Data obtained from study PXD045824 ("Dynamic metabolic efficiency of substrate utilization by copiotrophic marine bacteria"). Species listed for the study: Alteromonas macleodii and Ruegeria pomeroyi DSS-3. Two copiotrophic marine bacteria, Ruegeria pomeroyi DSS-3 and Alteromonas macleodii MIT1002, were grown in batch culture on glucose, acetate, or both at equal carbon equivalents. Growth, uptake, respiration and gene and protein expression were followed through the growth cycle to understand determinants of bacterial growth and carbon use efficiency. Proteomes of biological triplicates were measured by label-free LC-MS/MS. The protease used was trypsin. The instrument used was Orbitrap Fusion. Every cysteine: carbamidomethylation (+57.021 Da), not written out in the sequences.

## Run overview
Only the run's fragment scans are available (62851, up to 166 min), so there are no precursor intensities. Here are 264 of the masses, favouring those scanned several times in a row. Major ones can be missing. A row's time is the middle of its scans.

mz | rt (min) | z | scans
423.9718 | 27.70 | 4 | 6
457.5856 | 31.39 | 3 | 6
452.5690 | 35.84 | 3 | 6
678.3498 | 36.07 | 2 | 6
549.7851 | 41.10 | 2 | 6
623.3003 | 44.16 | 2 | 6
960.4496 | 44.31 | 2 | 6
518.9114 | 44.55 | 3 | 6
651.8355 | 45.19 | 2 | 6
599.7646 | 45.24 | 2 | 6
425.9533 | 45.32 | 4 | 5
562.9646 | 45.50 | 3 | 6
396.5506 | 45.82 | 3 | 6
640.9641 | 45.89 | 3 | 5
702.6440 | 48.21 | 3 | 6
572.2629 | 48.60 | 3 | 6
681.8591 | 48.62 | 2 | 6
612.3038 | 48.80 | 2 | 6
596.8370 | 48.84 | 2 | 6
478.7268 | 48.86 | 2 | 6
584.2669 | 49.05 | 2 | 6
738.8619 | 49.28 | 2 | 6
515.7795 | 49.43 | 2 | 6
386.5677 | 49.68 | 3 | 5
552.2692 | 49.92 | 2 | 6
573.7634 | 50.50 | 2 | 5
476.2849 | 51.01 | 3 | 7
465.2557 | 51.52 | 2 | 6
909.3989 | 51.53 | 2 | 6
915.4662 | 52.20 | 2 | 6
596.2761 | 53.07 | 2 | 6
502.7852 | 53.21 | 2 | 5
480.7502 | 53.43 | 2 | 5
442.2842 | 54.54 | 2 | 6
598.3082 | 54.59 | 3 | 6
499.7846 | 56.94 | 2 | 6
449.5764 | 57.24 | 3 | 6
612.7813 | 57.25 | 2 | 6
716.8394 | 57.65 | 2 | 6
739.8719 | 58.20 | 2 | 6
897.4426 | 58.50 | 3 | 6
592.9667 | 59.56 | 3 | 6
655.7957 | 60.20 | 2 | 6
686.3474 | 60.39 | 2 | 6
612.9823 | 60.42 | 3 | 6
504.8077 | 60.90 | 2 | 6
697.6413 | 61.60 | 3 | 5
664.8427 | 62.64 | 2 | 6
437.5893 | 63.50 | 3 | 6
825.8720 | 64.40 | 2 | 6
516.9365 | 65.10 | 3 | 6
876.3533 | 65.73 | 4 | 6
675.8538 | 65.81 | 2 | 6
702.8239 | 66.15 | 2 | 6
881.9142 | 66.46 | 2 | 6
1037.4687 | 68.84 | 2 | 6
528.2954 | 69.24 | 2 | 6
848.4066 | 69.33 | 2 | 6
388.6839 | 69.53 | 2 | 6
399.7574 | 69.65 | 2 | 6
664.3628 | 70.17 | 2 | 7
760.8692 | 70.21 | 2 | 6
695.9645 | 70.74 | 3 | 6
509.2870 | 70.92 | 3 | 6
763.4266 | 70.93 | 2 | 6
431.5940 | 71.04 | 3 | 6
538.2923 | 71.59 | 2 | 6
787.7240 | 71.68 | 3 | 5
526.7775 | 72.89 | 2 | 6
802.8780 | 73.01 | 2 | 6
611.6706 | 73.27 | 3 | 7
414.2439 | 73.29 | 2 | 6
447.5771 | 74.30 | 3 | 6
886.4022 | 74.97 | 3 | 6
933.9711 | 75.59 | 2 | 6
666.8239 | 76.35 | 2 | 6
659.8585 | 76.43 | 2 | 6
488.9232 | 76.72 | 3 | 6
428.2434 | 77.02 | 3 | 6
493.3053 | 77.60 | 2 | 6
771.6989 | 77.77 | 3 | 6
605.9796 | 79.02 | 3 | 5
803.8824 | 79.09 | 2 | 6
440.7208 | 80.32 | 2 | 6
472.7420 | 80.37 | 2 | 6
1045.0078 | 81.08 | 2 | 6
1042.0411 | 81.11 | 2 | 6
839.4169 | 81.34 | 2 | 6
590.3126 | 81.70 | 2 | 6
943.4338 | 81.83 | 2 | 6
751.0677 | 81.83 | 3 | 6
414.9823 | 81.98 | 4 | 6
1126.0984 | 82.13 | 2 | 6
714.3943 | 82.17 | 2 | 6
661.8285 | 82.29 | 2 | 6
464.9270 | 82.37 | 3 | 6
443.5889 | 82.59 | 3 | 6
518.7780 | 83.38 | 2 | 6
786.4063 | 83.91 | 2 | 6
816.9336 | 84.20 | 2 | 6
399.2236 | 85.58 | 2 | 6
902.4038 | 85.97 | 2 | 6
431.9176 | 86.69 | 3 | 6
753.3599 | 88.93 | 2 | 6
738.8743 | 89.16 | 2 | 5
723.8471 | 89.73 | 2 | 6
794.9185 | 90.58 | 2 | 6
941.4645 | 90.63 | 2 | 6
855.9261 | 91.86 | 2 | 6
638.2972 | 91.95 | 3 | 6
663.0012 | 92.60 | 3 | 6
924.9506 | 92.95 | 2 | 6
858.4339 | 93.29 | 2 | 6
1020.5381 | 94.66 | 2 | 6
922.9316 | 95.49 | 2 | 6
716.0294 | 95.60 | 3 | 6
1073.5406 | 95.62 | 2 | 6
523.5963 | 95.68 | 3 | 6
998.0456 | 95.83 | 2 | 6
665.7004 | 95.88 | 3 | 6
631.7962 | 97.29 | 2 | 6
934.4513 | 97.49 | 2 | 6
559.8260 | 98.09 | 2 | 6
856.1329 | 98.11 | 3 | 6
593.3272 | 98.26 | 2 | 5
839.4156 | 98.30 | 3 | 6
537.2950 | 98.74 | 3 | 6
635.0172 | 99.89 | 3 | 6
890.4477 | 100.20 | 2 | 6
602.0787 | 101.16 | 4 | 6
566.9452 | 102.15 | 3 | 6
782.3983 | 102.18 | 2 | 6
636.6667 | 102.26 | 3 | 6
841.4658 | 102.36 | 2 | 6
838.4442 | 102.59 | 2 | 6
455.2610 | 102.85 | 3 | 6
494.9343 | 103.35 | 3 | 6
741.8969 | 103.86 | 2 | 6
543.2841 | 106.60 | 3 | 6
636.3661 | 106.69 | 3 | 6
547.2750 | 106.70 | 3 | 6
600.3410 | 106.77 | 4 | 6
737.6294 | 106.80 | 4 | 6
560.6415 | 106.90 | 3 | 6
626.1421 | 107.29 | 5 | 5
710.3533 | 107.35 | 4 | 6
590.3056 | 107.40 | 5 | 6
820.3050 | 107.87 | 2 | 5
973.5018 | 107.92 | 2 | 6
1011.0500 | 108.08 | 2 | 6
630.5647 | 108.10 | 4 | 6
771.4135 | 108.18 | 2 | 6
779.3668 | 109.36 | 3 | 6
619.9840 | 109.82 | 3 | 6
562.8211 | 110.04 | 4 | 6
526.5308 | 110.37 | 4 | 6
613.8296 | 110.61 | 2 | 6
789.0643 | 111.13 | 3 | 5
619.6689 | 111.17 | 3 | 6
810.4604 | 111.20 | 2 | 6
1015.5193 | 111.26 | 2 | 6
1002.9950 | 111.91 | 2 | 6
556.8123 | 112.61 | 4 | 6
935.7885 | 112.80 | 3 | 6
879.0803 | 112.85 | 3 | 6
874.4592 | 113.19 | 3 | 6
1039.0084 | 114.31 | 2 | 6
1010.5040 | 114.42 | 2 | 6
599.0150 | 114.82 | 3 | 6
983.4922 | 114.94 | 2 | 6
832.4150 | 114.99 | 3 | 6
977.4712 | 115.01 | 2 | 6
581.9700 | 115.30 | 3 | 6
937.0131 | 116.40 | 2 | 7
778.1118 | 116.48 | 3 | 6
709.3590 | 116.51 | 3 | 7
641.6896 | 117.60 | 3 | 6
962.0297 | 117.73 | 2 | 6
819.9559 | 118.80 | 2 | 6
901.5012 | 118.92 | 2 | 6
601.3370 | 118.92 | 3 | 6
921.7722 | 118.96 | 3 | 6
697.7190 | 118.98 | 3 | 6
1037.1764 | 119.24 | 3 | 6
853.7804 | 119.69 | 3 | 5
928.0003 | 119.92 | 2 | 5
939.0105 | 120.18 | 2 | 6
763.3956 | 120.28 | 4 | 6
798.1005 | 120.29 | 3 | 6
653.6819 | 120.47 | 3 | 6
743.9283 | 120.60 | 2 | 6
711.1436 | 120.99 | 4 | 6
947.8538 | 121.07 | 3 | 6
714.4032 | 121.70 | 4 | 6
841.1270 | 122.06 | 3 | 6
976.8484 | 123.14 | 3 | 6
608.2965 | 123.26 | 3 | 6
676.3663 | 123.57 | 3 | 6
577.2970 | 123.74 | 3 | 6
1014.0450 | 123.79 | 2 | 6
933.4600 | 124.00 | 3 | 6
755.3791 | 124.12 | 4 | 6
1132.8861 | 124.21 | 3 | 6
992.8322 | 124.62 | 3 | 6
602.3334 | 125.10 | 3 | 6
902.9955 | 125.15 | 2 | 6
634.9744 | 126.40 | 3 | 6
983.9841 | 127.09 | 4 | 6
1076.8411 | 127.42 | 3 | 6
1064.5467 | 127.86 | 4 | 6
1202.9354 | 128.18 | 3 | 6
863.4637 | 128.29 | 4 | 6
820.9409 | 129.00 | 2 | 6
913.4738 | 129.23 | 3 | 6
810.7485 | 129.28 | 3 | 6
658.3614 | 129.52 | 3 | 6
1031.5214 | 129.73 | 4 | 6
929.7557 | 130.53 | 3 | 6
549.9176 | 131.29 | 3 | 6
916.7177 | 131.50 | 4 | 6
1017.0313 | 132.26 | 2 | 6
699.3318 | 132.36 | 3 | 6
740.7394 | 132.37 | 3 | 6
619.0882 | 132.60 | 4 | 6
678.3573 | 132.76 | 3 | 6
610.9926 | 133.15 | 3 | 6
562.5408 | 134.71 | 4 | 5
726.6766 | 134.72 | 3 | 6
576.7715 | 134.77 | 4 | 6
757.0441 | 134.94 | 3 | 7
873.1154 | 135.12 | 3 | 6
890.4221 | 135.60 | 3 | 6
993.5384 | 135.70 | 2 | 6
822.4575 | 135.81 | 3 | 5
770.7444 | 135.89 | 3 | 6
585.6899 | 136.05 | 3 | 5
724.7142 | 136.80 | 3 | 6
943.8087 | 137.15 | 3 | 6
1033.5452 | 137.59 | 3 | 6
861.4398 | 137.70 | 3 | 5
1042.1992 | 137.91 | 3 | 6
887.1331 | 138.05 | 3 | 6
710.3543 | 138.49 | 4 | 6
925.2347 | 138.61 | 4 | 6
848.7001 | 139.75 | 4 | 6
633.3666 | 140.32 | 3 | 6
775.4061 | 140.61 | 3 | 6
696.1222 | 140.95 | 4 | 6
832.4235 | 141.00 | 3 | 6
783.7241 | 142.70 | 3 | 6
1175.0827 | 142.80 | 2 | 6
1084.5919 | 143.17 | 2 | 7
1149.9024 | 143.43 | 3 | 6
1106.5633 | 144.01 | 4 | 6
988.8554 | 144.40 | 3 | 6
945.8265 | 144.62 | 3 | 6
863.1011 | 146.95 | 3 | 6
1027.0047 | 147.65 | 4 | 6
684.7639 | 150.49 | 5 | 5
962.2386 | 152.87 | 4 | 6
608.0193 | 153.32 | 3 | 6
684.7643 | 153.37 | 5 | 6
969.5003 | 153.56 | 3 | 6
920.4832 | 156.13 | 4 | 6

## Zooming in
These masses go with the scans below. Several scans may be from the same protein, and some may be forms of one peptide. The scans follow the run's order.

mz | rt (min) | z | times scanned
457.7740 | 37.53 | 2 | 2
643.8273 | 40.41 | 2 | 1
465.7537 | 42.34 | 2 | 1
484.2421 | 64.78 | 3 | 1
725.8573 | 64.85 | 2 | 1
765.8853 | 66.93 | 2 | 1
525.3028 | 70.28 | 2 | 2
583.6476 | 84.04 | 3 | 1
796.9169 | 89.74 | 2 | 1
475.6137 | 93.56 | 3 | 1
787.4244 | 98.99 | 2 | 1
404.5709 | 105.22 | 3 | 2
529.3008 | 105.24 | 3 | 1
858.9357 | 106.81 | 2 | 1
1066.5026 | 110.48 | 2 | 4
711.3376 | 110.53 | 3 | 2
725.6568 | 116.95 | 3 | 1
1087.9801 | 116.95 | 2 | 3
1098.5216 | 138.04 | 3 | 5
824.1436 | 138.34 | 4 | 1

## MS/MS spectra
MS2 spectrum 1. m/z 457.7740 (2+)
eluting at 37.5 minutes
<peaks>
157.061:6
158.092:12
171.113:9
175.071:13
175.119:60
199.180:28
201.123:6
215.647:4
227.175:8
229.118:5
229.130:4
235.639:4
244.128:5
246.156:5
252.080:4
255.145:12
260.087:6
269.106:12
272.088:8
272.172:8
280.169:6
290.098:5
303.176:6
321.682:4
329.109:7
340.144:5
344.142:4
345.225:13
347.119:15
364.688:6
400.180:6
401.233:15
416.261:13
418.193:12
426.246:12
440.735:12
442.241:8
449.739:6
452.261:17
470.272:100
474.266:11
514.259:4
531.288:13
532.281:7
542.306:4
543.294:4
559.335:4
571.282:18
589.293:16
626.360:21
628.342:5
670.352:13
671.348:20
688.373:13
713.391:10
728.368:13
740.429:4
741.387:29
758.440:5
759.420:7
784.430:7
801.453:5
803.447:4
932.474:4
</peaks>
Peaks accounted for:
| m/z | ion |
|---|---|
| 175.119 | y1 +R |
| 559.335 | y4 +EVR |
| 280.169 | y4++ |
| 688.373 | y5 +E |
| 801.453 | y6 +I |
| 401.233 | y6++ |
| 227.175 | b2 +II |
| 740.429 | b6 |
| 158.092 | y1-NH3 |
| 542.306 | y4-NH3 |
| 671.348 | y5-NH3 |
| 784.430 | y6-NH3 |
| 199.180 | a2 |
| 514.259 | internal EEVR |
Peptide: IIEEVRR (moderate) / LIELRDR (very low)
Another sequence also explains some of the peaks.
From: Peptidase, M23/M37 family (SPO2230, Q5LR99), if the peptide is right
Probable second peptide in the scan: GIRDEVAR/2 at m/z 458.25, with b2 171.113, y2 246.156, y3 345.225, b4 442.241, y4 474.266, b5 571.282, y5 589.293, b6 670.352, b7 741.387

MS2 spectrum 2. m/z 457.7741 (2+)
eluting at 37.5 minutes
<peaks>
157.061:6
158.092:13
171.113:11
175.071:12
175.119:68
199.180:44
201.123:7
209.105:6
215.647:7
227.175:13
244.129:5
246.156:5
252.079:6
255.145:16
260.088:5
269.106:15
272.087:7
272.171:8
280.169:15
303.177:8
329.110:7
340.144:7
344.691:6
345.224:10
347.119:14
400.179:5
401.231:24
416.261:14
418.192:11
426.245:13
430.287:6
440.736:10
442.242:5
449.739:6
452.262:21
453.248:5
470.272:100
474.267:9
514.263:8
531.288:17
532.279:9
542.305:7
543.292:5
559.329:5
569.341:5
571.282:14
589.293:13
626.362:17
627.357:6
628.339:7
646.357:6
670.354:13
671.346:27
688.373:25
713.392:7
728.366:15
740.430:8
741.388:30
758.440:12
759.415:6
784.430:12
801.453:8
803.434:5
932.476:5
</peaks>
Peaks accounted for:
| m/z | ion |
|---|---|
| 175.119 | y1 +R |
| 430.287 | y3 +VR |
| 559.329 | y4 +E |
| 280.169 | y4++ |
| 688.373 | y5 +E |
| 344.691 | y5++ |
| 801.453 | y6 +I |
| 401.231 | y6++ |
| 227.175 | b2 +II |
| 740.430 | b6 |
| 158.092 | y1-NH3 |
| 542.305 | y4-NH3 |
| 671.346 | y5-NH3 |
| 784.430 | y6-NH3 |
| 199.180 | a2 |
| 514.263 | internal EEVR |
Peptide: IIEEVRR (high) / LIELRDR (very low)
Another sequence also explains some of the peaks.
From: Peptidase, M23/M37 family (SPO2230, Q5LR99)
Probable second peptide in the scan: GIRDEVAR/2 at m/z 458.25, with b2 171.113, y2 246.156, y3 345.224, b4 442.242, y4 474.267, b5 571.282, y5 589.293, b6 670.354, b7 741.388

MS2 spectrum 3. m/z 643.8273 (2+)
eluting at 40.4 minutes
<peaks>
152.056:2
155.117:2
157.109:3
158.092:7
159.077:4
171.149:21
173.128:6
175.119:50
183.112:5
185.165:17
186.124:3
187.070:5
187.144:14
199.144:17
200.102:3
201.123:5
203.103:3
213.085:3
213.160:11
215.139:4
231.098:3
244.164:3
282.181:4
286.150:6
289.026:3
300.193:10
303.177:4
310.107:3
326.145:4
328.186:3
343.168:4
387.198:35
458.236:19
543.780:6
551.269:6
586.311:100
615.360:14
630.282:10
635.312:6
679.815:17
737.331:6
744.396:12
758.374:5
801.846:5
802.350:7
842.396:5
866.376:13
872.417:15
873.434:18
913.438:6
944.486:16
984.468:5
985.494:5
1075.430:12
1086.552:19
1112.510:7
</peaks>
Peaks accounted for:
| m/z | ion |
|---|---|
| 175.119 | y1 +R |
| 303.177 | y2 +Q |
| 615.360 | y6 |
| 744.396 | y7 +E |
| 873.434 | y8 +E |
| 944.486 | y9 +A |
| 586.311 | y11++ +AR |
| 187.070 | b2 +DA |
| 343.168 | b3 +R |
| 842.396 | b8 |
| 913.438 | b9 +A |
| 984.468 | b10 +A |
| 157.109 | y1-H2O |
| 158.092 | y1-NH3 |
| 286.150 | y2-NH3 |
| 326.145 | b3-NH3 |
| 159.077 | a2 |
| 635.312 | prec-NH3++ |
| 200.102 | internal AQ |
Peptide: DARAEEAVAAQR (very high)
From: Peptidase, M23/M37 family (SPO2230, Q5LR99)
Probable second peptide in the scan: VLDNTDGADPDR/2 at m/z 644.29, with b2 213.160, b3 328.186, y3 387.198, y6 630.282, y10 1075.430

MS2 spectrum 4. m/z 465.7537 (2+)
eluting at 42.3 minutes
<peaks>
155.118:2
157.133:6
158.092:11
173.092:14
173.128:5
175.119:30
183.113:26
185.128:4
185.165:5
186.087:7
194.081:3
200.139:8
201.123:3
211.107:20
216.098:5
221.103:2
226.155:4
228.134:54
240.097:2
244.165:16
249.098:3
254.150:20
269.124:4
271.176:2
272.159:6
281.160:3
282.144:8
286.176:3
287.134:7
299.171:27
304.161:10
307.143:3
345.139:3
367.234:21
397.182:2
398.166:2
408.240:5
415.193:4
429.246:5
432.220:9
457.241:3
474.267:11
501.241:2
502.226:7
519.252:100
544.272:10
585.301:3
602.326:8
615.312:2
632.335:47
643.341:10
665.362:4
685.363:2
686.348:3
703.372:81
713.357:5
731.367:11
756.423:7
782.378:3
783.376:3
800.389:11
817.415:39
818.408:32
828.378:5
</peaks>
Peaks accounted for:
| m/z | ion |
|---|---|
| 175.119 | y1 +R |
| 304.161 | y2 +E |
| 432.220 | y3 +Q |
| 519.252 | y4 +S |
| 632.335 | y5 +L |
| 703.372 | y6 +A |
| 817.415 | y7 +N |
| 228.134 | b2 +LN |
| 299.171 | b3 +A |
| 158.092 | y1-NH3 |
| 287.134 | y2-NH3 |
| 415.193 | y3-NH3 |
| 501.241 | y4-H2O |
| 502.226 | y4-NH3 |
| 615.312 | y5-NH3 |
| 685.363 | y6-H2O |
| 686.348 | y6-NH3 |
| 800.389 | y7-NH3 |
| 211.107 | b2-NH3 |
| 281.160 | b3-H2O |
| 282.144 | b3-NH3 |
| 200.139 | a2 |
| 271.176 | a3 |
| 457.241 | prec-NH3++ |
| 157.133 | internal AL-CO |
| 173.128 | internal LS-CO |
| 183.113 | internal LS-H2O |
| 185.128 | internal AL |
| 186.087 | internal NA |
| 201.123 | internal LS |
| 216.098 | internal SQ |
| 254.150 | internal ALS-H2O |
| 272.159 | internal ALS |
| 345.139 | internal SQE |
Peptide: LNALSQER (very high)
From: Peptidase, M23/M37 family (SPO2230, Q5LR99)
Probable second peptide in the scan: TALVDGQPK/2 at m/z 464.76, with b2 173.092, y2 244.165, b3 286.176, y4 429.246, y5 544.272, y6 643.341, y7 756.423

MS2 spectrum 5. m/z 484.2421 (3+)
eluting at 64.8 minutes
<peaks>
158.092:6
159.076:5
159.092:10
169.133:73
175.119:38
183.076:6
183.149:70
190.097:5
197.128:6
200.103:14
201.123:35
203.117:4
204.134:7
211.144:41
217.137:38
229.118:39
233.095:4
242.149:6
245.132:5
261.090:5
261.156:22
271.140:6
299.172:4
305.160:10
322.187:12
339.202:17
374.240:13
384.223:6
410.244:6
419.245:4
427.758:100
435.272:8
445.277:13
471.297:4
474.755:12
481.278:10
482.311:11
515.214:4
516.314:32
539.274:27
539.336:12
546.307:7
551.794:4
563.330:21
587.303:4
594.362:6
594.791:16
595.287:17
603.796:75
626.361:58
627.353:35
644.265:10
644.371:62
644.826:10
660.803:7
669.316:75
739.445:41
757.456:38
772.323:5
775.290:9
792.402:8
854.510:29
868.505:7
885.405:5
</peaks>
Peaks accounted for:
| m/z | ion |
|---|---|
| 175.119 | y1 +R |
| 322.187 | y2 +F |
| 435.272 | y3 +I |
| 563.330 | y4 +Q |
| 792.402 | y6 +ND |
| 474.755 | y7++ +R |
| 539.274 | y8++ +E |
| 603.796 | y9++ +E |
| 669.316 | y10++ +M |
| 245.132 | b2 +LM |
| 158.092 | y1-NH3 |
| 305.160 | y2-NH3 |
| 546.307 | y4-NH3 |
| 594.791 | y9-H2O++ |
| 595.287 | y9-NH3++ |
| 660.803 | y10-NH3++ |
| 217.137 | a2 |
Peptide: LMEERNDQIFR (very high)
From: Peptidase, M23/M37 family (SPO2230, Q5LR99)
Probable second peptide in the scan: IPIQAAIGGK/2 at m/z 484.30, with y2 204.134, b2 211.144, y3 261.156, y4 374.240, y5 445.277, y6 516.314, b6 594.362, y7 644.371, y8 757.456, y9 854.510

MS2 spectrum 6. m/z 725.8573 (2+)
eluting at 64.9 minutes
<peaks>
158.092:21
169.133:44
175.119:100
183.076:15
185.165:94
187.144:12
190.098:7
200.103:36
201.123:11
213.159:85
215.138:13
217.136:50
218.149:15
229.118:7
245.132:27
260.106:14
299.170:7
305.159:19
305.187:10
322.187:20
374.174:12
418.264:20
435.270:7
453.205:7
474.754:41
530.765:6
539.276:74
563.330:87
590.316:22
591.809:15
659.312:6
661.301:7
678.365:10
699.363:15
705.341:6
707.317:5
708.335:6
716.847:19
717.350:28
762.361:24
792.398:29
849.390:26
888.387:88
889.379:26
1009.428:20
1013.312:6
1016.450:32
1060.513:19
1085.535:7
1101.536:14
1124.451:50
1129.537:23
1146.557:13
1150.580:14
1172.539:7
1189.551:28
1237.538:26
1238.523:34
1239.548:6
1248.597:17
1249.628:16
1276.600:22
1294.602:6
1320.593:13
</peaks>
Same neutral mass as scan 5, in a different charge state and at about the same time. The peaks in common include that scan's b2, y1, y2, y3, y4, y6, y7++ and y8++.
Peaks accounted for:
| m/z | ion |
|---|---|
| 175.119 | y1 +R |
| 322.187 | y2 +F |
| 435.270 | y3 +I |
| 563.330 | y4 +Q |
| 792.398 | y6 +ND |
| 474.754 | y7++ +R |
| 539.276 | y8++ +E |
| 245.132 | b2 +LM |
| 374.174 | b3 +E |
| 659.312 | b5 +ER |
| 888.387 | b7 +ND |
| 1016.450 | b8 +Q |
| 1129.537 | b9 +I |
| 1276.600 | b10 +F |
| 158.092 | y1-NH3 |
| 305.159 | y2-NH3 |
| 1060.513 | y8-NH3 |
| 530.765 | y8-NH3++ |
| 1189.551 | y9-NH3 |
| 1320.593 | y10-NH3 |
| 217.136 | a2 |
| 1101.536 | a9 |
| 1248.597 | a10 |
| 716.847 | prec-H2O++ |
| 717.350 | prec-NH3++ |
Peptide: LMEERNDQIFR (very high)
From: Peptidase, M23/M37 family (SPO2230, Q5LR99)
Probable second peptide in the scan: IVIDCSGDGDISAK/2 at m/z 725.35, with b2 213.159, y2 218.149, y4 418.264, y6 590.316, y7 705.341, y8 762.361, y9 849.390, y10 1009.428, y11 1124.451, y12 1237.538

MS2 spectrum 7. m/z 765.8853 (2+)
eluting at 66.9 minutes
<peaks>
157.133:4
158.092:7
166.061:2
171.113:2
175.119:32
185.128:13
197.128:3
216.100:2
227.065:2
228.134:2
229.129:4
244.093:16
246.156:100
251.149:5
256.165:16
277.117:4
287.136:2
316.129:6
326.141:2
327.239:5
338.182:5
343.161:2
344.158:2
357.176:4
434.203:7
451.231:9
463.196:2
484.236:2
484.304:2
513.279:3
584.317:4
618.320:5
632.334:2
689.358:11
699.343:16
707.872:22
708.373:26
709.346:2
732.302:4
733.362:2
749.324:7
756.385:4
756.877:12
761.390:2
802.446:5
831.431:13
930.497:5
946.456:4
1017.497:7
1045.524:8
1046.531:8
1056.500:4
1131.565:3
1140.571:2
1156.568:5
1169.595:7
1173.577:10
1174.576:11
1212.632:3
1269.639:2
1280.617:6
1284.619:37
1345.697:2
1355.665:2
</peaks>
Peaks accounted for:
| m/z | ion |
|---|---|
| 175.119 | y1 +R |
| 246.156 | y2 +A |
| 632.334 | y6 |
| 831.431 | y8 +AQ |
| 946.456 | y9 +D |
| 1017.497 | y10 +A |
| 707.872 | y13++ +QIR |
| 244.093 | b2 +DQ |
| 357.176 | b3 +I |
| 513.279 | b4 +R |
| 584.317 | b5 +A |
| 699.343 | b6 +D |
| 1056.500 | b10 |
| 1169.595 | b11 +L |
| 1284.619 | b12 +D |
| 1355.665 | b13 +A |
| 158.092 | y1-NH3 |
| 229.129 | y2-NH3 |
| 344.158 | y3-NH3 |
| 1156.568 | y11-NH3 |
| 1269.639 | y12-NH3 |
| 227.065 | b2-NH3 |
| 484.236 | b9-H2O++ |
| 216.100 | a2 |
| 756.385 | prec-H2O++ |
| 756.877 | prec-NH3++ |
| 157.133 | internal AL-CO |
| 185.128 | internal AL |
| 287.136 | internal AQS |
| 708.373 | y13++ iso1 |
Peptide: DQIRADAQSALDAR isolated at M+1 (very high)
From: Peptidase, M23/M37 family (SPO2230, Q5LR99)

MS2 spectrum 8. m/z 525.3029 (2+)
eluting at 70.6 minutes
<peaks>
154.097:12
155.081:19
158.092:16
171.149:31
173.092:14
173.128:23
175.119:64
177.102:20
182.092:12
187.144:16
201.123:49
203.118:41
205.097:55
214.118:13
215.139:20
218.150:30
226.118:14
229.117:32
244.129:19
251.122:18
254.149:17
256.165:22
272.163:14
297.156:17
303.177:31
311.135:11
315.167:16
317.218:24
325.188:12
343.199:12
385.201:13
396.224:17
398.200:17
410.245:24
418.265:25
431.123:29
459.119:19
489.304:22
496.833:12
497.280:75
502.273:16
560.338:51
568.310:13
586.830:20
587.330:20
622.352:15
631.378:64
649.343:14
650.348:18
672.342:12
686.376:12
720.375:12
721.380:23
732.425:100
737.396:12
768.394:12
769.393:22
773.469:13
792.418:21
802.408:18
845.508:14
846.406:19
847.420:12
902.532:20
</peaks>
Peaks accounted for:
| m/z | ion |
|---|---|
| 218.150 | y2 +AK |
| 317.218 | y3 +V |
| 418.265 | y4 +T |
| 489.304 | y5 +A |
| 560.338 | y6 +A |
| 631.378 | y7 +A |
| 732.425 | y8 +T |
| 845.508 | y9 +I |
| 902.532 | y10 +G |
| 205.097 | b2 +FG |
| 201.123 | y2-NH3 |
| 272.163 | y6-NH3++ |
| 177.102 | a2 |
| 214.118 | internal AAA |
| 226.118 | internal TAA-H2O |
| 244.129 | internal TAA |
| 315.167 | internal TAAA |
| 343.199 | internal GITA |
Peptide: FGITAAATVAK (very high)
From: Transketolase (tkt, Q5LSA3)
Probable second peptide in the scan: AALAAFGGVNR/2 at m/z 523.79, with y1 175.119, b3 256.165, y5 502.273, y6 649.343, y7 720.375

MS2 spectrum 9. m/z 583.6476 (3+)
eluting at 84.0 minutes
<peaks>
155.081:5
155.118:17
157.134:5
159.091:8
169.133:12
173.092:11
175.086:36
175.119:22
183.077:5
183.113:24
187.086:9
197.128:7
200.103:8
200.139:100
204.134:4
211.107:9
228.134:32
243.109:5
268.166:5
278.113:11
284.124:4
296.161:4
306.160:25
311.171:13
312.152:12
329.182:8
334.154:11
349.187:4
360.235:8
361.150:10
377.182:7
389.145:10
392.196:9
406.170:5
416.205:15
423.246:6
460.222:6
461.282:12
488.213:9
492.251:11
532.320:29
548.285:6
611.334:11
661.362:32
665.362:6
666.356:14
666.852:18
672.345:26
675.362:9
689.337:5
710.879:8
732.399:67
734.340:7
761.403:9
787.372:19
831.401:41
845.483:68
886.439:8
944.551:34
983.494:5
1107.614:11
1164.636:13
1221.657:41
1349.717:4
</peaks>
Peaks accounted for:
| m/z | ion |
|---|---|
| 175.119 | y1 +R |
| 360.235 | y3 +GK |
| 461.282 | y4 +T |
| 532.320 | y5 +A |
| 661.362 | y6 +E |
| 732.399 | y7 +A |
| 845.483 | y8 +L |
| 423.246 | y8++ |
| 944.551 | y9 +V |
| 1107.614 | y10 +Y |
| 1164.636 | y11 +G |
| 1221.657 | y12 +G |
| 611.334 | y12++ |
| 1349.717 | y13 +Q |
| 675.362 | y13++ |
| 710.879 | y14++ +A |
| 761.403 | y15++ +T |
| 228.134 | b2 +NL |
| 329.182 | b3 +T |
| 666.356 | y13-H2O++ |
| 666.852 | y13-NH3++ |
| 211.107 | b2-NH3 |
| 311.171 | b3-H2O |
| 312.152 | b3-NH3 |
| 787.372 | b8-H2O |
| 886.439 | b9-H2O |
| 200.139 | a2 |
| 155.081 | internal TA-H2O |
| 173.092 | internal TA |
| 200.103 | internal AQ |
| 243.109 | internal QGG |
| 278.113 | internal GGY |
| 377.182 | internal GGYV |
| 406.170 | internal QGGY |
Peptide: NLTAQGGYVLAEATGKR (very high)
From: Transketolase (tkt, Q5LSA3)

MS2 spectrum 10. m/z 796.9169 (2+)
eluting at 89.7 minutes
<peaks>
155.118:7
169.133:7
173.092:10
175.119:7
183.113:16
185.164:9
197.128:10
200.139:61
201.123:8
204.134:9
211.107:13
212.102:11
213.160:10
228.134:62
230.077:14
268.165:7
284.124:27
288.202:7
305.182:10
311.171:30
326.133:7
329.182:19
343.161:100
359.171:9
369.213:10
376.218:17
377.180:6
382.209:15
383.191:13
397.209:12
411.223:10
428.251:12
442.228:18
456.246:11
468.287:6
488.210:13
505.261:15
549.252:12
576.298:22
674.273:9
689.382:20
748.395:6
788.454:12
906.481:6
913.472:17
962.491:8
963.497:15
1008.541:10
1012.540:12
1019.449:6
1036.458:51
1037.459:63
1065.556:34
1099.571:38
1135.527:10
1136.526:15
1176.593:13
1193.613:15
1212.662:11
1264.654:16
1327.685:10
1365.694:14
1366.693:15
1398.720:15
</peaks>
Compared with scan 9, this peptide measures about 156.10 Da lighter. The peaks in common include that scan's b2 and b3. Shifted by that mass: scan 9's y3 to 204.134 (y2 here), y4 to 305.182 (y3 here), y5 to 376.218 (y4 here), y6 to 505.261 (y5 here), y7 to 576.298 (y6 here).
Peaks accounted for:
| m/z | ion |
|---|---|
| 204.134 | y2 +GK |
| 305.182 | y3 +T |
| 376.218 | y4 +A |
| 505.261 | y5 +E |
| 576.298 | y6 +A |
| 689.382 | y7 +L |
| 788.454 | y8 +V |
| 1008.541 | y10 +GY |
| 1065.556 | y11 +G |
| 1193.613 | y12 +Q |
| 1264.654 | y13 +A |
| 1365.694 | y14 +T |
| 228.134 | b2 +NL |
| 329.182 | b3 +T |
| 1176.593 | y12-NH3 |
| 211.107 | b2-NH3 |
| 311.171 | b3-H2O |
| 382.209 | b4-H2O |
| 383.191 | b4-NH3 |
| 200.139 | a2 |
| 377.180 | internal GGYV |
| 1366.693 | y14 iso1 |
Peptide: NLTAQGGYVLAEATGK (very high)
From: Transketolase (tkt, Q5LSA3)
Probable second peptide in the scan: INDIVPNFEADTDK/2 at m/z 795.88, with b3 343.161, b4 456.246, y5 549.252, b8 913.472, y9 1036.458, y10 1135.527

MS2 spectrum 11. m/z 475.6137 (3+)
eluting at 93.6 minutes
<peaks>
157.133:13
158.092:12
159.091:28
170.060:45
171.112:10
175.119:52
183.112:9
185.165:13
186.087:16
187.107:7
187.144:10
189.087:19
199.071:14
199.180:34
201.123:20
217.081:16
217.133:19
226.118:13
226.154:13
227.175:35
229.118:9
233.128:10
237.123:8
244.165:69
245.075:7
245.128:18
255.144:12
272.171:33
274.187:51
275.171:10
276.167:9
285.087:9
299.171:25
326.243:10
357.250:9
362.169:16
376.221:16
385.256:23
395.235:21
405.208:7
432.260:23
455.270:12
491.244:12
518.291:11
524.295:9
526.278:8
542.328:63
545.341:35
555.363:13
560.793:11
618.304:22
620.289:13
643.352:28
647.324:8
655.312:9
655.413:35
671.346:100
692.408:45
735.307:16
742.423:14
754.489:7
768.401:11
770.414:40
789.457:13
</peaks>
Peaks accounted for:
| m/z | ion |
|---|---|
| 244.165 | y2 +PK |
| 357.250 | y3 +L |
| 542.328 | y5 +GQ |
| 655.413 | y6 +L |
| 455.270 | b5 |
| 671.346 | b7 +SE |
| 770.414 | b8 +V |
| 226.154 | y2-H2O |
| 524.295 | b6-H2O |
| 526.278 | b11-NH3++ |
| 643.352 | a7 |
| 742.423 | a8 |
| 299.171 | internal LGQ |
Peptide: GRGIASEVLGQLPK (high)
From: Acetyltransferase, GNAT family (SPO2471, Q5LQL7)
Probable second peptide in the scan: LIVFDVDEDTGAK/3 at m/z 474.58, with b2 227.175, y3 275.171, b3 326.243, y4 376.221, y5 491.244, y6 620.289

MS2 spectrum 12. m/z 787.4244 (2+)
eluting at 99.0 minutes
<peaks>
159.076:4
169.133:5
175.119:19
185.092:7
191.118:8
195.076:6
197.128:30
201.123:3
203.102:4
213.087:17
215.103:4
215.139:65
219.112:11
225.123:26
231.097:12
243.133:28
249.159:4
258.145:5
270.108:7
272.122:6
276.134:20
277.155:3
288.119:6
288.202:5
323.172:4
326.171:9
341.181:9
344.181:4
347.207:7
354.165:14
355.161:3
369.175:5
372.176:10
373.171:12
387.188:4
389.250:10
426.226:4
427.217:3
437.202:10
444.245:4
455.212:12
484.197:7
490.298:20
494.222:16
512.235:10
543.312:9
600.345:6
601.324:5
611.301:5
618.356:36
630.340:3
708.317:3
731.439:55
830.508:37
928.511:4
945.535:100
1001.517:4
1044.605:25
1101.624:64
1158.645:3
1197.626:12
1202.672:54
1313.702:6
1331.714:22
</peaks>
Peaks accounted for:
| m/z | ion |
|---|---|
| 175.119 | y1 +R |
| 288.202 | y2 +L |
| 389.250 | y3 +T |
| 490.298 | y4 +T |
| 618.356 | y5 +Q |
| 731.439 | y6 +I |
| 830.508 | y7 +V |
| 945.535 | y8 +D |
| 1044.605 | y9 +V |
| 1101.624 | y10 +G |
| 1202.672 | y11 +T |
| 1331.714 | y12 +E |
| 243.133 | b2 +EL |
| 372.176 | b3 +E |
| 600.345 | y5-H2O |
| 601.324 | y5-NH3 |
| 928.511 | y8-NH3 |
| 1313.702 | y12-H2O |
| 225.123 | b2-H2O |
| 354.165 | b3-H2O |
| 455.212 | b4-H2O |
| 512.235 | b5-H2O |
| 611.301 | b6-H2O |
| 215.139 | a2 |
| 344.181 | a3 |
| 159.076 | internal TG |
| 185.092 | internal TT-H2O |
| 203.102 | internal TT |
| 213.087 | internal ET-H2O |
| 215.103 | internal VD |
| 231.097 | internal ET |
| 258.145 | internal TGV |
| 270.108 | internal ETG-H2O |
| 272.122 | internal GVD |
| 288.119 | internal ETG |
| 373.171 | internal TGVD |
| 387.188 | internal ETGV |
| 444.245 | internal IQTT |
Peptide: ELETGVDVIQTTLR (very high)
From: Peptidase, M23/M37 family (SPO2230, Q5LR99)
Probable second peptide in the scan: AFGVPVEELSPAEVK/2 at m/z 786.42, with b2 219.112, b3 276.134, y5 543.312, y9 1001.517, y11 1197.626

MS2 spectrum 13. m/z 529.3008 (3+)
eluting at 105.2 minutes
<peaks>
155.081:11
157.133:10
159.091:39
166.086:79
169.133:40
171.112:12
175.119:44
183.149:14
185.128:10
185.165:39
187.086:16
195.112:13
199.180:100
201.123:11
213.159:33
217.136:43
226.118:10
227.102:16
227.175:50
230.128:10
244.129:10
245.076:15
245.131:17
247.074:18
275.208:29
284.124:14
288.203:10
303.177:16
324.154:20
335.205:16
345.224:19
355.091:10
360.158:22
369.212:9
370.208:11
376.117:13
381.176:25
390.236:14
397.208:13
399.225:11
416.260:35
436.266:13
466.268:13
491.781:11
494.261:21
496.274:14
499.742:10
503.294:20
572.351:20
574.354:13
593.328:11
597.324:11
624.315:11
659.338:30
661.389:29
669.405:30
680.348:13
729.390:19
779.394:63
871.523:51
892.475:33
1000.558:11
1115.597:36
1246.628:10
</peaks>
Peaks accounted for:
| m/z | ion |
|---|---|
| 275.208 | y2 +KK |
| 390.236 | y3 +D |
| 574.354 | y5 +AL |
| 661.389 | y6 +S |
| 871.523 | y8 +PL |
| 436.266 | y8++ |
| 1000.558 | y9 +E |
| 1115.597 | y10 +D |
| 1246.628 | y11 +M |
| 227.175 | b2 +IL |
| 491.781 | y9-H2O++ |
| 199.180 | a2 |
| 360.158 | internal LMD |
| 369.212 | internal PLSA |
| 376.117 | internal MDE |
| 597.324 | internal PLSALD |
Peptide: ILLMDEPLSALDKK (very high)
From: Spermidine/putrescine import ATP-binding protein PotA (potA, Q5LKJ9)
Probable second peptide in the scan: IVADPPEGLF/2 at m/z 529.28, with y1 166.086, b2 213.159, b4 399.225, b5 496.274, b6 593.328, y6 659.338, b8 779.394, b9 892.475

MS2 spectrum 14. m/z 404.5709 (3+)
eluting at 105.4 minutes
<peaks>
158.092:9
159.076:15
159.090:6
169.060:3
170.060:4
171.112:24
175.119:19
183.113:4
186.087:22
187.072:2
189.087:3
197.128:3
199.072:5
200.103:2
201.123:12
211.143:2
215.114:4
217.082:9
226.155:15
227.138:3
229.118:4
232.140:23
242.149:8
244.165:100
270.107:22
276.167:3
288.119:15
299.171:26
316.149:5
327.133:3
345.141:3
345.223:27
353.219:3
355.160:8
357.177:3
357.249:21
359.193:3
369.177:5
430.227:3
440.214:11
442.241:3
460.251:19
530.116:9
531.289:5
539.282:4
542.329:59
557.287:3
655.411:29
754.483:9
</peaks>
Relative to scan 11, this peptide measures about 213.13 Da lighter. Recurring here: that scan's y2, y3, y5 and y6. Moved by the same mass: scan 11's b8 to 557.287 (b6 here).
Peaks accounted for:
| m/z | ion |
|---|---|
| 244.165 | y2 +PK |
| 357.249 | y3 +L |
| 542.329 | y5 +GQ |
| 655.411 | y6 +L |
| 754.483 | y7 +V |
| 171.112 | b2 +GI |
| 242.149 | b3 +A |
| 557.287 | b6 +SEV |
| 226.155 | y2-H2O |
| 227.138 | y2-NH3 |
| 440.214 | b5-H2O |
| 539.282 | b6-H2O |
| 158.092 | internal GQ-CO |
| 159.076 | internal AS |
| 186.087 | internal GQ |
| 189.087 | internal SE-CO |
| 199.072 | internal SE-H2O |
| 201.123 | internal EV-CO |
| 211.143 | internal LP |
| 217.082 | internal SE |
| 229.118 | internal EV |
| 270.107 | internal ASE-H2O |
| 288.119 | internal ASE |
| 299.171 | internal LGQ |
| 316.149 | internal SEV |
Peptide: GIASEVLGQLPK (very high)
From: Acetyltransferase, GNAT family (SPO2471, Q5LQL7)

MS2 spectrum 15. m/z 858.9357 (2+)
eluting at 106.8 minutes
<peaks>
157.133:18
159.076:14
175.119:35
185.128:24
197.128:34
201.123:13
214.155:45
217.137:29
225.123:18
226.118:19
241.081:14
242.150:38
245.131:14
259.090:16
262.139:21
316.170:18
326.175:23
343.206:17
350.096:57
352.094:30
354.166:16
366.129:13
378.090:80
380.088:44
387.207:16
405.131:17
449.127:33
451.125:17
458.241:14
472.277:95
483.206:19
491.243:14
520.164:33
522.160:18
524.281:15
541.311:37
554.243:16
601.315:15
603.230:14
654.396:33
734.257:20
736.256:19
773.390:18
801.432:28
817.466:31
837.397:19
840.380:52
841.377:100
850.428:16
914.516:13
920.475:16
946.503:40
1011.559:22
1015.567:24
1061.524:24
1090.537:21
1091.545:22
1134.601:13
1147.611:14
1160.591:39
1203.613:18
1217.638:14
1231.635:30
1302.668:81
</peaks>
Peaks accounted for:
| m/z | ion |
|---|---|
| 262.139 | y2 +DK |
| 472.277 | y4 +PL |
| 601.315 | y5 +E |
| 801.432 | y7 +SL |
| 914.516 | y8 +I |
| 1015.567 | y9 +T |
| 1217.638 | y11 +AM |
| 242.150 | b2 +QL |
| 225.123 | b2-NH3 |
| 354.166 | b3-NH3 |
| 483.206 | b4-NH3 |
| 554.243 | b5-NH3 |
| 214.155 | a2 |
| 850.428 | prec-NH3++ |
Peptide: QLEEAMTISLEPLDK (very high)
From: Peptidase, M23/M37 family (SPO2230, Q5LR99)

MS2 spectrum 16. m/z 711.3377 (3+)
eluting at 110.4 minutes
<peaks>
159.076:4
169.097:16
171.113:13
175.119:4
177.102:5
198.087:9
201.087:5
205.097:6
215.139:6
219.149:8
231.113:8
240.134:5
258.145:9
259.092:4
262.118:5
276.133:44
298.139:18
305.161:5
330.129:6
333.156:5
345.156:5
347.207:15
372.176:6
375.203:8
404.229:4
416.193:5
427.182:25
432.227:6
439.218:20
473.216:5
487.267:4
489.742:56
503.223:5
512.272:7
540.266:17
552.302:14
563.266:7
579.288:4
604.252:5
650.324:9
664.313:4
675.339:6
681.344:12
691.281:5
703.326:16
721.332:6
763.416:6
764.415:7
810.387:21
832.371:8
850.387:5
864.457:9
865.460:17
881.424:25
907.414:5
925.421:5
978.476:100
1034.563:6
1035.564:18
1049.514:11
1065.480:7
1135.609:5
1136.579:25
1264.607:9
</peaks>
Peaks accounted for:
| m/z | ion |
|---|---|
| 439.218 | y3 +YEK |
| 552.302 | y4 +L |
| 681.344 | y5 +E |
| 810.387 | y6 +E |
| 881.424 | y7 +A |
| 978.476 | y8 +P |
| 489.742 | y8++ |
| 1049.514 | y9 +A |
| 1264.607 | y12 +GAS |
| 276.133 | b3 +AGF |
| 375.203 | b4 +V |
| 432.227 | b5 +G |
| 563.266 | b6 +M |
| 664.313 | b7 +T |
| 721.332 | b8 +G |
| 925.421 | b10 +FG |
| 258.145 | y2-H2O |
| 703.326 | b8-H2O |
| 850.387 | b9-H2O |
| 907.414 | b10-H2O |
| 1065.480 | b12-H2O |
| 347.207 | a4 |
| 404.229 | a5 |
| 159.076 | internal TG |
| 169.097 | internal AP |
| 177.102 | internal GF-CO |
| 201.087 | internal AE |
| 205.097 | internal GF |
| 240.134 | internal APA |
| 259.092 | internal EE |
| 262.118 | internal GFG |
| 298.139 | internal PAE |
| 330.129 | internal AEE |
| 333.156 | internal GFGA |
| 372.176 | internal EEL |
| 427.182 | internal PAEE |
| 540.266 | internal PAEEL |
Peptide: AGFVGMTGFGASAPAEELYEK (very high)
From: Transketolase (tkt, Q5LSA3)
Probable second peptide in the scan: VALTGLTLAEQFR/2 at m/z 709.90, with b2 171.113, y1 175.119, y4 579.288, y5 650.324, y7 864.457, y9 1034.563, y10 1135.609

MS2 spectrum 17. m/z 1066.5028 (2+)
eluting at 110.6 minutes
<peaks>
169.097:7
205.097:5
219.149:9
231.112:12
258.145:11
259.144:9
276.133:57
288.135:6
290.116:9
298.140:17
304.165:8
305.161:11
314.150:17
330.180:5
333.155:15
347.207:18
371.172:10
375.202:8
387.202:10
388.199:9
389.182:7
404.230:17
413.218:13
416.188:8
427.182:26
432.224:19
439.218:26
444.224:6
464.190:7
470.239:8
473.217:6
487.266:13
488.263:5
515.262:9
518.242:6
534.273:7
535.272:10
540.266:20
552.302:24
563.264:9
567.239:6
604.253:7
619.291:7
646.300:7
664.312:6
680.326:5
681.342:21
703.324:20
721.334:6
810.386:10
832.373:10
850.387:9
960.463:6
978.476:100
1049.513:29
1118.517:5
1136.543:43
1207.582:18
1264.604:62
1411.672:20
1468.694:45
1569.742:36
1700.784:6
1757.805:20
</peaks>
Same neutral mass as scan 16, in a different charge state and at about the same time. The peaks in common include scan 16's b8, y3, y4, y5, y6, y8, y9 and y12.
Peaks accounted for:
| m/z | ion |
|---|---|
| 439.218 | y3 +YEK |
| 552.302 | y4 +L |
| 681.342 | y5 +E |
| 810.386 | y6 +E |
| 978.476 | y8 +PA |
| 1049.513 | y9 +A |
| 1136.543 | y10 +S |
| 1207.582 | y11 +A |
| 1264.604 | y12 +G |
| 1411.672 | y13 +F |
| 1468.694 | y14 +G |
| 1569.742 | y15 +T |
| 1700.784 | y16 +M |
| 1757.805 | y17 +G |
| 276.133 | b3 +AGF |
| 375.202 | b4 +V |
| 432.224 | b5 +G |
| 563.264 | b6 +M |
| 664.312 | b7 +T |
| 721.334 | b8 +G |
| 258.145 | y2-H2O |
| 535.272 | y4-NH3 |
| 960.463 | y8-H2O |
| 646.300 | b7-H2O |
| 703.324 | b8-H2O |
| 850.387 | b9-H2O |
| 347.207 | a4 |
| 404.230 | a5 |
| 169.097 | internal AP |
| 205.097 | internal GF |
| 288.135 | internal VGM |
| 290.116 | internal GMT |
| 298.140 | internal PAE |
| 304.165 | internal GFV |
| 333.155 | internal GFGA |
| 389.182 | internal VGMT |
| 427.182 | internal PAEE |
| 540.266 | internal PAEEL |
Peptide: AGFVGMTGFGASAPAEELYEK (very high)
From: Transketolase (tkt, Q5LSA3)

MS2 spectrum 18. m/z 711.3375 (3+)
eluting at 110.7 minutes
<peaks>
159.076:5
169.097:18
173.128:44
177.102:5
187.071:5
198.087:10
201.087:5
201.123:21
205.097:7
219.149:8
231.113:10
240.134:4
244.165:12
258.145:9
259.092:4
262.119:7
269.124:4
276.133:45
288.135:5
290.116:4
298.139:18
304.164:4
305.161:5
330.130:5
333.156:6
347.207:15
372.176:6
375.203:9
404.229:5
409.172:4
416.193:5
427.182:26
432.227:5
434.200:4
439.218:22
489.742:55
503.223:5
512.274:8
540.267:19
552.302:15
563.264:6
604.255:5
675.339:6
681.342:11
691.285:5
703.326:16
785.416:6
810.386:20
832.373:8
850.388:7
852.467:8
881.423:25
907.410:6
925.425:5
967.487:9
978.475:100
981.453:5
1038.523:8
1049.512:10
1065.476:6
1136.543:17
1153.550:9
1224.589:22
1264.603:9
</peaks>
Same neutral mass as scan 17, in a different charge state and at about the same time. Recurring here: that scan's y3, y4, y5, y6, y8, y9, y10 and y12.
Peaks accounted for:
| m/z | ion |
|---|---|
| 439.218 | y3 +YEK |
| 552.302 | y4 +L |
| 681.342 | y5 +E |
| 810.386 | y6 +E |
| 881.423 | y7 +A |
| 978.475 | y8 +P |
| 489.742 | y8++ |
| 1049.512 | y9 +A |
| 1136.543 | y10 +S |
| 1264.603 | y12 +GA |
| 276.133 | b3 +AGF |
| 375.203 | b4 +V |
| 432.227 | b5 +G |
| 563.264 | b6 +M |
| 925.425 | b10 |
| 258.145 | y2-H2O |
| 703.326 | b8-H2O |
| 850.388 | b9-H2O |
| 907.410 | b10-H2O |
| 1065.476 | b12-H2O |
| 347.207 | a4 |
| 404.229 | a5 |
| 159.076 | internal TG |
| 169.097 | internal AP |
| 177.102 | internal GF-CO |
| 201.087 | internal AE |
| 205.097 | internal GF |
| 240.134 | internal APA |
| 259.092 | internal EE |
| 262.119 | internal GFG |
| 288.135 | internal VGM |
| 290.116 | internal GMT |
| 298.139 | internal PAE |
| 304.164 | internal GFV |
| 330.130 | internal AEE |
| 333.156 | internal GFGA |
| 372.176 | internal EEL |
| 427.182 | internal PAEE |
| 540.267 | internal PAEEL |
Peptide: AGFVGMTGFGASAPAEELYEK (very high)
From: Transketolase (tkt, Q5LSA3)

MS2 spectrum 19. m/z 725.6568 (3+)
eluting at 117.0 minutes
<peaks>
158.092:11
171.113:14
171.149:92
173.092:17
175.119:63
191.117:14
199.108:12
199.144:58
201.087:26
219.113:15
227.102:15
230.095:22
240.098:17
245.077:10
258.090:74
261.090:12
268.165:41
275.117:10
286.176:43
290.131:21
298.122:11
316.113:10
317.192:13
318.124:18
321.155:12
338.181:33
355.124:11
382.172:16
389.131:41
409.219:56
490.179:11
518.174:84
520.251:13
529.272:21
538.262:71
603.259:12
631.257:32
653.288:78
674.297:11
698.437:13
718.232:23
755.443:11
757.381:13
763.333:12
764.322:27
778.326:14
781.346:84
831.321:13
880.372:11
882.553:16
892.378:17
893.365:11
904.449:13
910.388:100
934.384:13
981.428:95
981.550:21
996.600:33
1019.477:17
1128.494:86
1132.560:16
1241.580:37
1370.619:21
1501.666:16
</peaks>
Peaks accounted for:
| m/z | ion |
|---|---|
| 175.119 | y1 +R |
| 338.181 | y2 +Y |
| 409.219 | y3 +A |
| 538.262 | y4 +E |
| 653.288 | y5 +D |
| 781.346 | y6 +Q |
| 910.388 | y7 +E |
| 981.428 | y8 +A |
| 1128.494 | y9 +F |
| 1241.580 | y10 +L |
| 1370.619 | y11 +E |
| 1501.666 | y12 +M |
| 199.144 | b2 +VV |
| 286.176 | b3 +S |
| 674.297 | b6 +MPC |
| 934.384 | b8 +ME |
| 158.092 | y1-NH3 |
| 321.155 | y2-NH3 |
| 520.251 | y4-H2O |
| 763.333 | y6-H2O |
| 764.322 | y6-NH3 |
| 382.172 | y6-H2O++ |
| 892.378 | y7-H2O |
| 893.365 | y7-NH3 |
| 268.165 | b3-H2O |
| 171.149 | a2 |
| 173.092 | internal AE-CO |
| 191.117 | internal FA-CO |
| 201.087 | internal AE |
| 219.113 | internal FA |
| 230.095 | internal PC-CO |
| 245.077 | internal DE |
| 258.090 | internal PC |
| 261.090 | internal ME |
| 316.113 | internal DEA |
| 389.131 | internal MPC |
| 518.174 | internal PCME |
| 631.257 | internal PCMEL |
| 778.326 | internal PCMELF |
Peptide: VVSMPCMELFAEQDEAYR (very high)
From: Transketolase (tkt, Q5LSA3)
Probable second peptide in the scan: RPIIFALANPTPEILPDAAR/3 at m/z 725.75, with y3 317.192, y5 529.272, b6 698.437, y7 755.443, b8 882.553, b9 996.600

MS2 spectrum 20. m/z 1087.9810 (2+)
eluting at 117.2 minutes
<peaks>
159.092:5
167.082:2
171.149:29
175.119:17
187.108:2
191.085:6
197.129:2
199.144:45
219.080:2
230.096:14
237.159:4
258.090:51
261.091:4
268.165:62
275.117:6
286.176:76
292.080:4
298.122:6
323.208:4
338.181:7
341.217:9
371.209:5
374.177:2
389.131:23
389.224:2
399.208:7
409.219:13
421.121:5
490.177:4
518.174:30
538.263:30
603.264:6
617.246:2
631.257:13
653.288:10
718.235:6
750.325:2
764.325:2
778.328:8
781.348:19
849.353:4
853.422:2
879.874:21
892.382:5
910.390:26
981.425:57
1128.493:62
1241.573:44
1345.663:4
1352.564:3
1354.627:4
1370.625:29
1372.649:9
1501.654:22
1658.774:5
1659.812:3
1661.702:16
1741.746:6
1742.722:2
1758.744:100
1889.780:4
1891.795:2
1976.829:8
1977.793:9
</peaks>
Same neutral mass as scan 19, in a different charge state and at about the same time. Recurring here: scan 19's y5, y6, y7, y8, y9, y10, y11 and y12.
Peaks accounted for:
| m/z | ion |
|---|---|
| 175.119 | y1 +R |
| 338.181 | y2 +Y |
| 409.219 | y3 +A |
| 538.263 | y4 +E |
| 653.288 | y5 +D |
| 781.348 | y6 +Q |
| 910.390 | y7 +E |
| 981.425 | y8 +A |
| 1128.493 | y9 +F |
| 1241.573 | y10 +L |
| 1370.625 | y11 +E |
| 1501.654 | y12 +M |
| 1661.702 | y13 +C |
| 1758.744 | y14 +P |
| 879.874 | y14++ |
| 1889.780 | y15 +M |
| 1976.829 | y16 +S |
| 199.144 | b2 +VV |
| 286.176 | b3 +S |
| 764.325 | y6-NH3 |
| 892.382 | y7-H2O |
| 268.165 | b3-H2O |
| 399.208 | b4-H2O |
| 171.149 | a2 |
| 187.108 | internal VS |
| 191.085 | internal SM-CO |
| 219.080 | internal SM |
| 230.096 | internal PC-CO |
| 258.090 | internal PC |
| 261.091 | internal ME |
| 292.080 | internal CM |
| 374.177 | internal MEL |
| 389.131 | internal MPC |
| 421.121 | internal CME |
| 518.174 | internal PCME |
| 631.257 | internal PCMEL |
| 778.328 | internal PCMELF |
Peptide: VVSMPCMELFAEQDEAYR (very high)
From: Transketolase (tkt, Q5LSA3)

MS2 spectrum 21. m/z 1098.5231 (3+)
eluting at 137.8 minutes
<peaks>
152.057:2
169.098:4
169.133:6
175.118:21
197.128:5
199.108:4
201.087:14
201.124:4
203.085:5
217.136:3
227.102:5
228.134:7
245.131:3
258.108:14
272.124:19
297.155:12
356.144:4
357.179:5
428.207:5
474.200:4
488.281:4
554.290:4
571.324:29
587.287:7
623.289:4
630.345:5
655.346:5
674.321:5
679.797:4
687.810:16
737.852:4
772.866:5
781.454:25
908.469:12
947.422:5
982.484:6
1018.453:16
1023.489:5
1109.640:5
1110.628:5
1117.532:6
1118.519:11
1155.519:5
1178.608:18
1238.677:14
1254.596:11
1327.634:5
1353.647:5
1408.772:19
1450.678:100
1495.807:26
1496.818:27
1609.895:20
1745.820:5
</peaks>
Peaks accounted for:
| m/z | ion |
|---|---|
| 175.118 | y1 +R |
| 488.281 | y4 +ALE |
| 630.345 | y6 +AA |
| 908.469 | y8 +FM |
| 1023.489 | y9 +D |
| 1353.647 | y12 +AQM |
| 1450.678 | y13 +P |
| 245.131 | b2 +ML |
| 674.321 | b6 |
| 947.422 | b9 +DSA |
| 1018.453 | b10 +A |
| 1117.532 | b11 +V |
| 623.289 | b12++ +Q |
| 687.810 | b13++ +E |
| 772.866 | b15++ +VA |
| 217.136 | a2 |
| 272.124 | internal AAE |
| 297.155 | internal PAQ |
| 357.179 | internal VQE |
Peptide: MLDEKGDSAAVQEVAAEVPAQMDFMAAALER (very high)
From: Peptidase, M23/M37 family (SPO2230, Q5LR99)

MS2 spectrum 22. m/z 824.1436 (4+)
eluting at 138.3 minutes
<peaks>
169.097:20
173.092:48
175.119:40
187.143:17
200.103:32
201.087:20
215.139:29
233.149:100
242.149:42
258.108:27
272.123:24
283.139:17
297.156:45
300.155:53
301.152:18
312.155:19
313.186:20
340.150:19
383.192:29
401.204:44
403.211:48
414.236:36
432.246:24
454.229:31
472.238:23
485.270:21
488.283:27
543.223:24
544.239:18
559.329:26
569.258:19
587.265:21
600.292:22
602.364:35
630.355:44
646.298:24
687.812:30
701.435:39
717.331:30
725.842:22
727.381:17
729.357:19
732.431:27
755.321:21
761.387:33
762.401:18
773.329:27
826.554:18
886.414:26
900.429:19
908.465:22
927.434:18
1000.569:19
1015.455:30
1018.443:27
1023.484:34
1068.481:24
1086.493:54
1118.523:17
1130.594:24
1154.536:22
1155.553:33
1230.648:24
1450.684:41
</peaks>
Same neutral mass as scan 21, in a different charge state. Recurring here: that scan's b10, b13++, y1, y4, y6, y8, y9 and y13.
Peaks accounted for:
| m/z | ion |
|---|---|
| 175.119 | y1 +R |
| 488.283 | y4 +ALE |
| 559.329 | y5 +A |
| 630.355 | y6 +A |
| 761.387 | y7 +M |
| 908.465 | y8 +F |
| 1023.484 | y9 +D |
| 1154.536 | y10 +M |
| 1450.684 | y13 +PAQ |
| 725.842 | y13++ |
| 1018.443 | b10 |
| 687.812 | b13++ +VQE |
| 569.258 | y10-NH3++ |
| 717.331 | y13-NH3++ |
| 242.149 | internal AAV |
| 272.123 | internal AAE |
| 297.156 | internal PAQ |
| 300.155 | internal EVA |
| 301.152 | internal KGD |
| 543.223 | internal PAQMD |
Peptide: MLDEKGDSAAVQEVAAEVPAQMDFMAAALER (high)
From: Peptidase, M23/M37 family (SPO2230, Q5LR99)

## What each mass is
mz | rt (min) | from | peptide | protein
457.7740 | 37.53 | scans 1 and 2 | IIEEVRR | Peptidase, M23/M37 family (Q5LR99)
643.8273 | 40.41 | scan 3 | DARAEEAVAAQR | Peptidase, M23/M37 family (Q5LR99)
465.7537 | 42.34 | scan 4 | LNALSQER | Peptidase, M23/M37 family (Q5LR99)
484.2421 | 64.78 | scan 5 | LMEERNDQIFR | Peptidase, M23/M37 family (Q5LR99)
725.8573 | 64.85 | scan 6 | LMEERNDQIFR | Peptidase, M23/M37 family (Q5LR99)
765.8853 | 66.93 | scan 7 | DQIRADAQSALDAR isolated at M+1 | Peptidase, M23/M37 family (Q5LR99)
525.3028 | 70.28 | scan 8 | FGITAAATVAK | tkt
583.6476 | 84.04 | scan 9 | NLTAQGGYVLAEATGKR | tkt
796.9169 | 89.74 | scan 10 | NLTAQGGYVLAEATGK | tkt
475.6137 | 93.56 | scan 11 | GRGIASEVLGQLPK | Acetyltransferase, GNAT family (Q5LQL7)
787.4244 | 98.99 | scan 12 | ELETGVDVIQTTLR | Peptidase, M23/M37 family (Q5LR99)
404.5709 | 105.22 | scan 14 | GIASEVLGQLPK | Acetyltransferase, GNAT family (Q5LQL7)
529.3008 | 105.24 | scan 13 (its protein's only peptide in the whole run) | ILLMDEPLSALDKK | potA (rests on one peptide)
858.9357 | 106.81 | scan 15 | QLEEAMTISLEPLDK | Peptidase, M23/M37 family (Q5LR99)
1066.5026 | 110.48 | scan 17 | AGFVGMTGFGASAPAEELYEK | tkt
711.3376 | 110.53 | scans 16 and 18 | AGFVGMTGFGASAPAEELYEK | tkt
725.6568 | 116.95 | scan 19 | VVSMPCMELFAEQDEAYR | tkt
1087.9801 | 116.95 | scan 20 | VVSMPCMELFAEQDEAYR | tkt
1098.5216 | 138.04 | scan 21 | MLDEKGDSAAVQEVAAEVPAQMDFMAAALER | Peptidase, M23/M37 family (Q5LR99)
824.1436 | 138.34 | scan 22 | MLDEKGDSAAVQEVAAEVPAQMDFMAAALER | Peptidase, M23/M37 family (Q5LR99)

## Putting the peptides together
- Scans 2, 3, 4, 5, 6, 7, 12, 15, 21 and 22: 8 peptides of Peptidase, M23/M37 family (SPO2230, Q5LR99). These scans cover residues 141-160, 185-198, 214-244, 250-263, 272-297 and 309-315 of its 497 residues. Scan 1 may belong here too.
- Scans 8, 9, 10, 16, 17, 18, 19 and 20: 5 peptides of Transketolase (tkt, Q5LSA3). These scans cover residues 537-553, 583-600 and 636-667 of its 673 residues.
- Scans 11 and 14: 2 peptides of Acetyltransferase, GNAT family (SPO2471, Q5LQL7). These scans cover residues 93-106 of its 149 residues.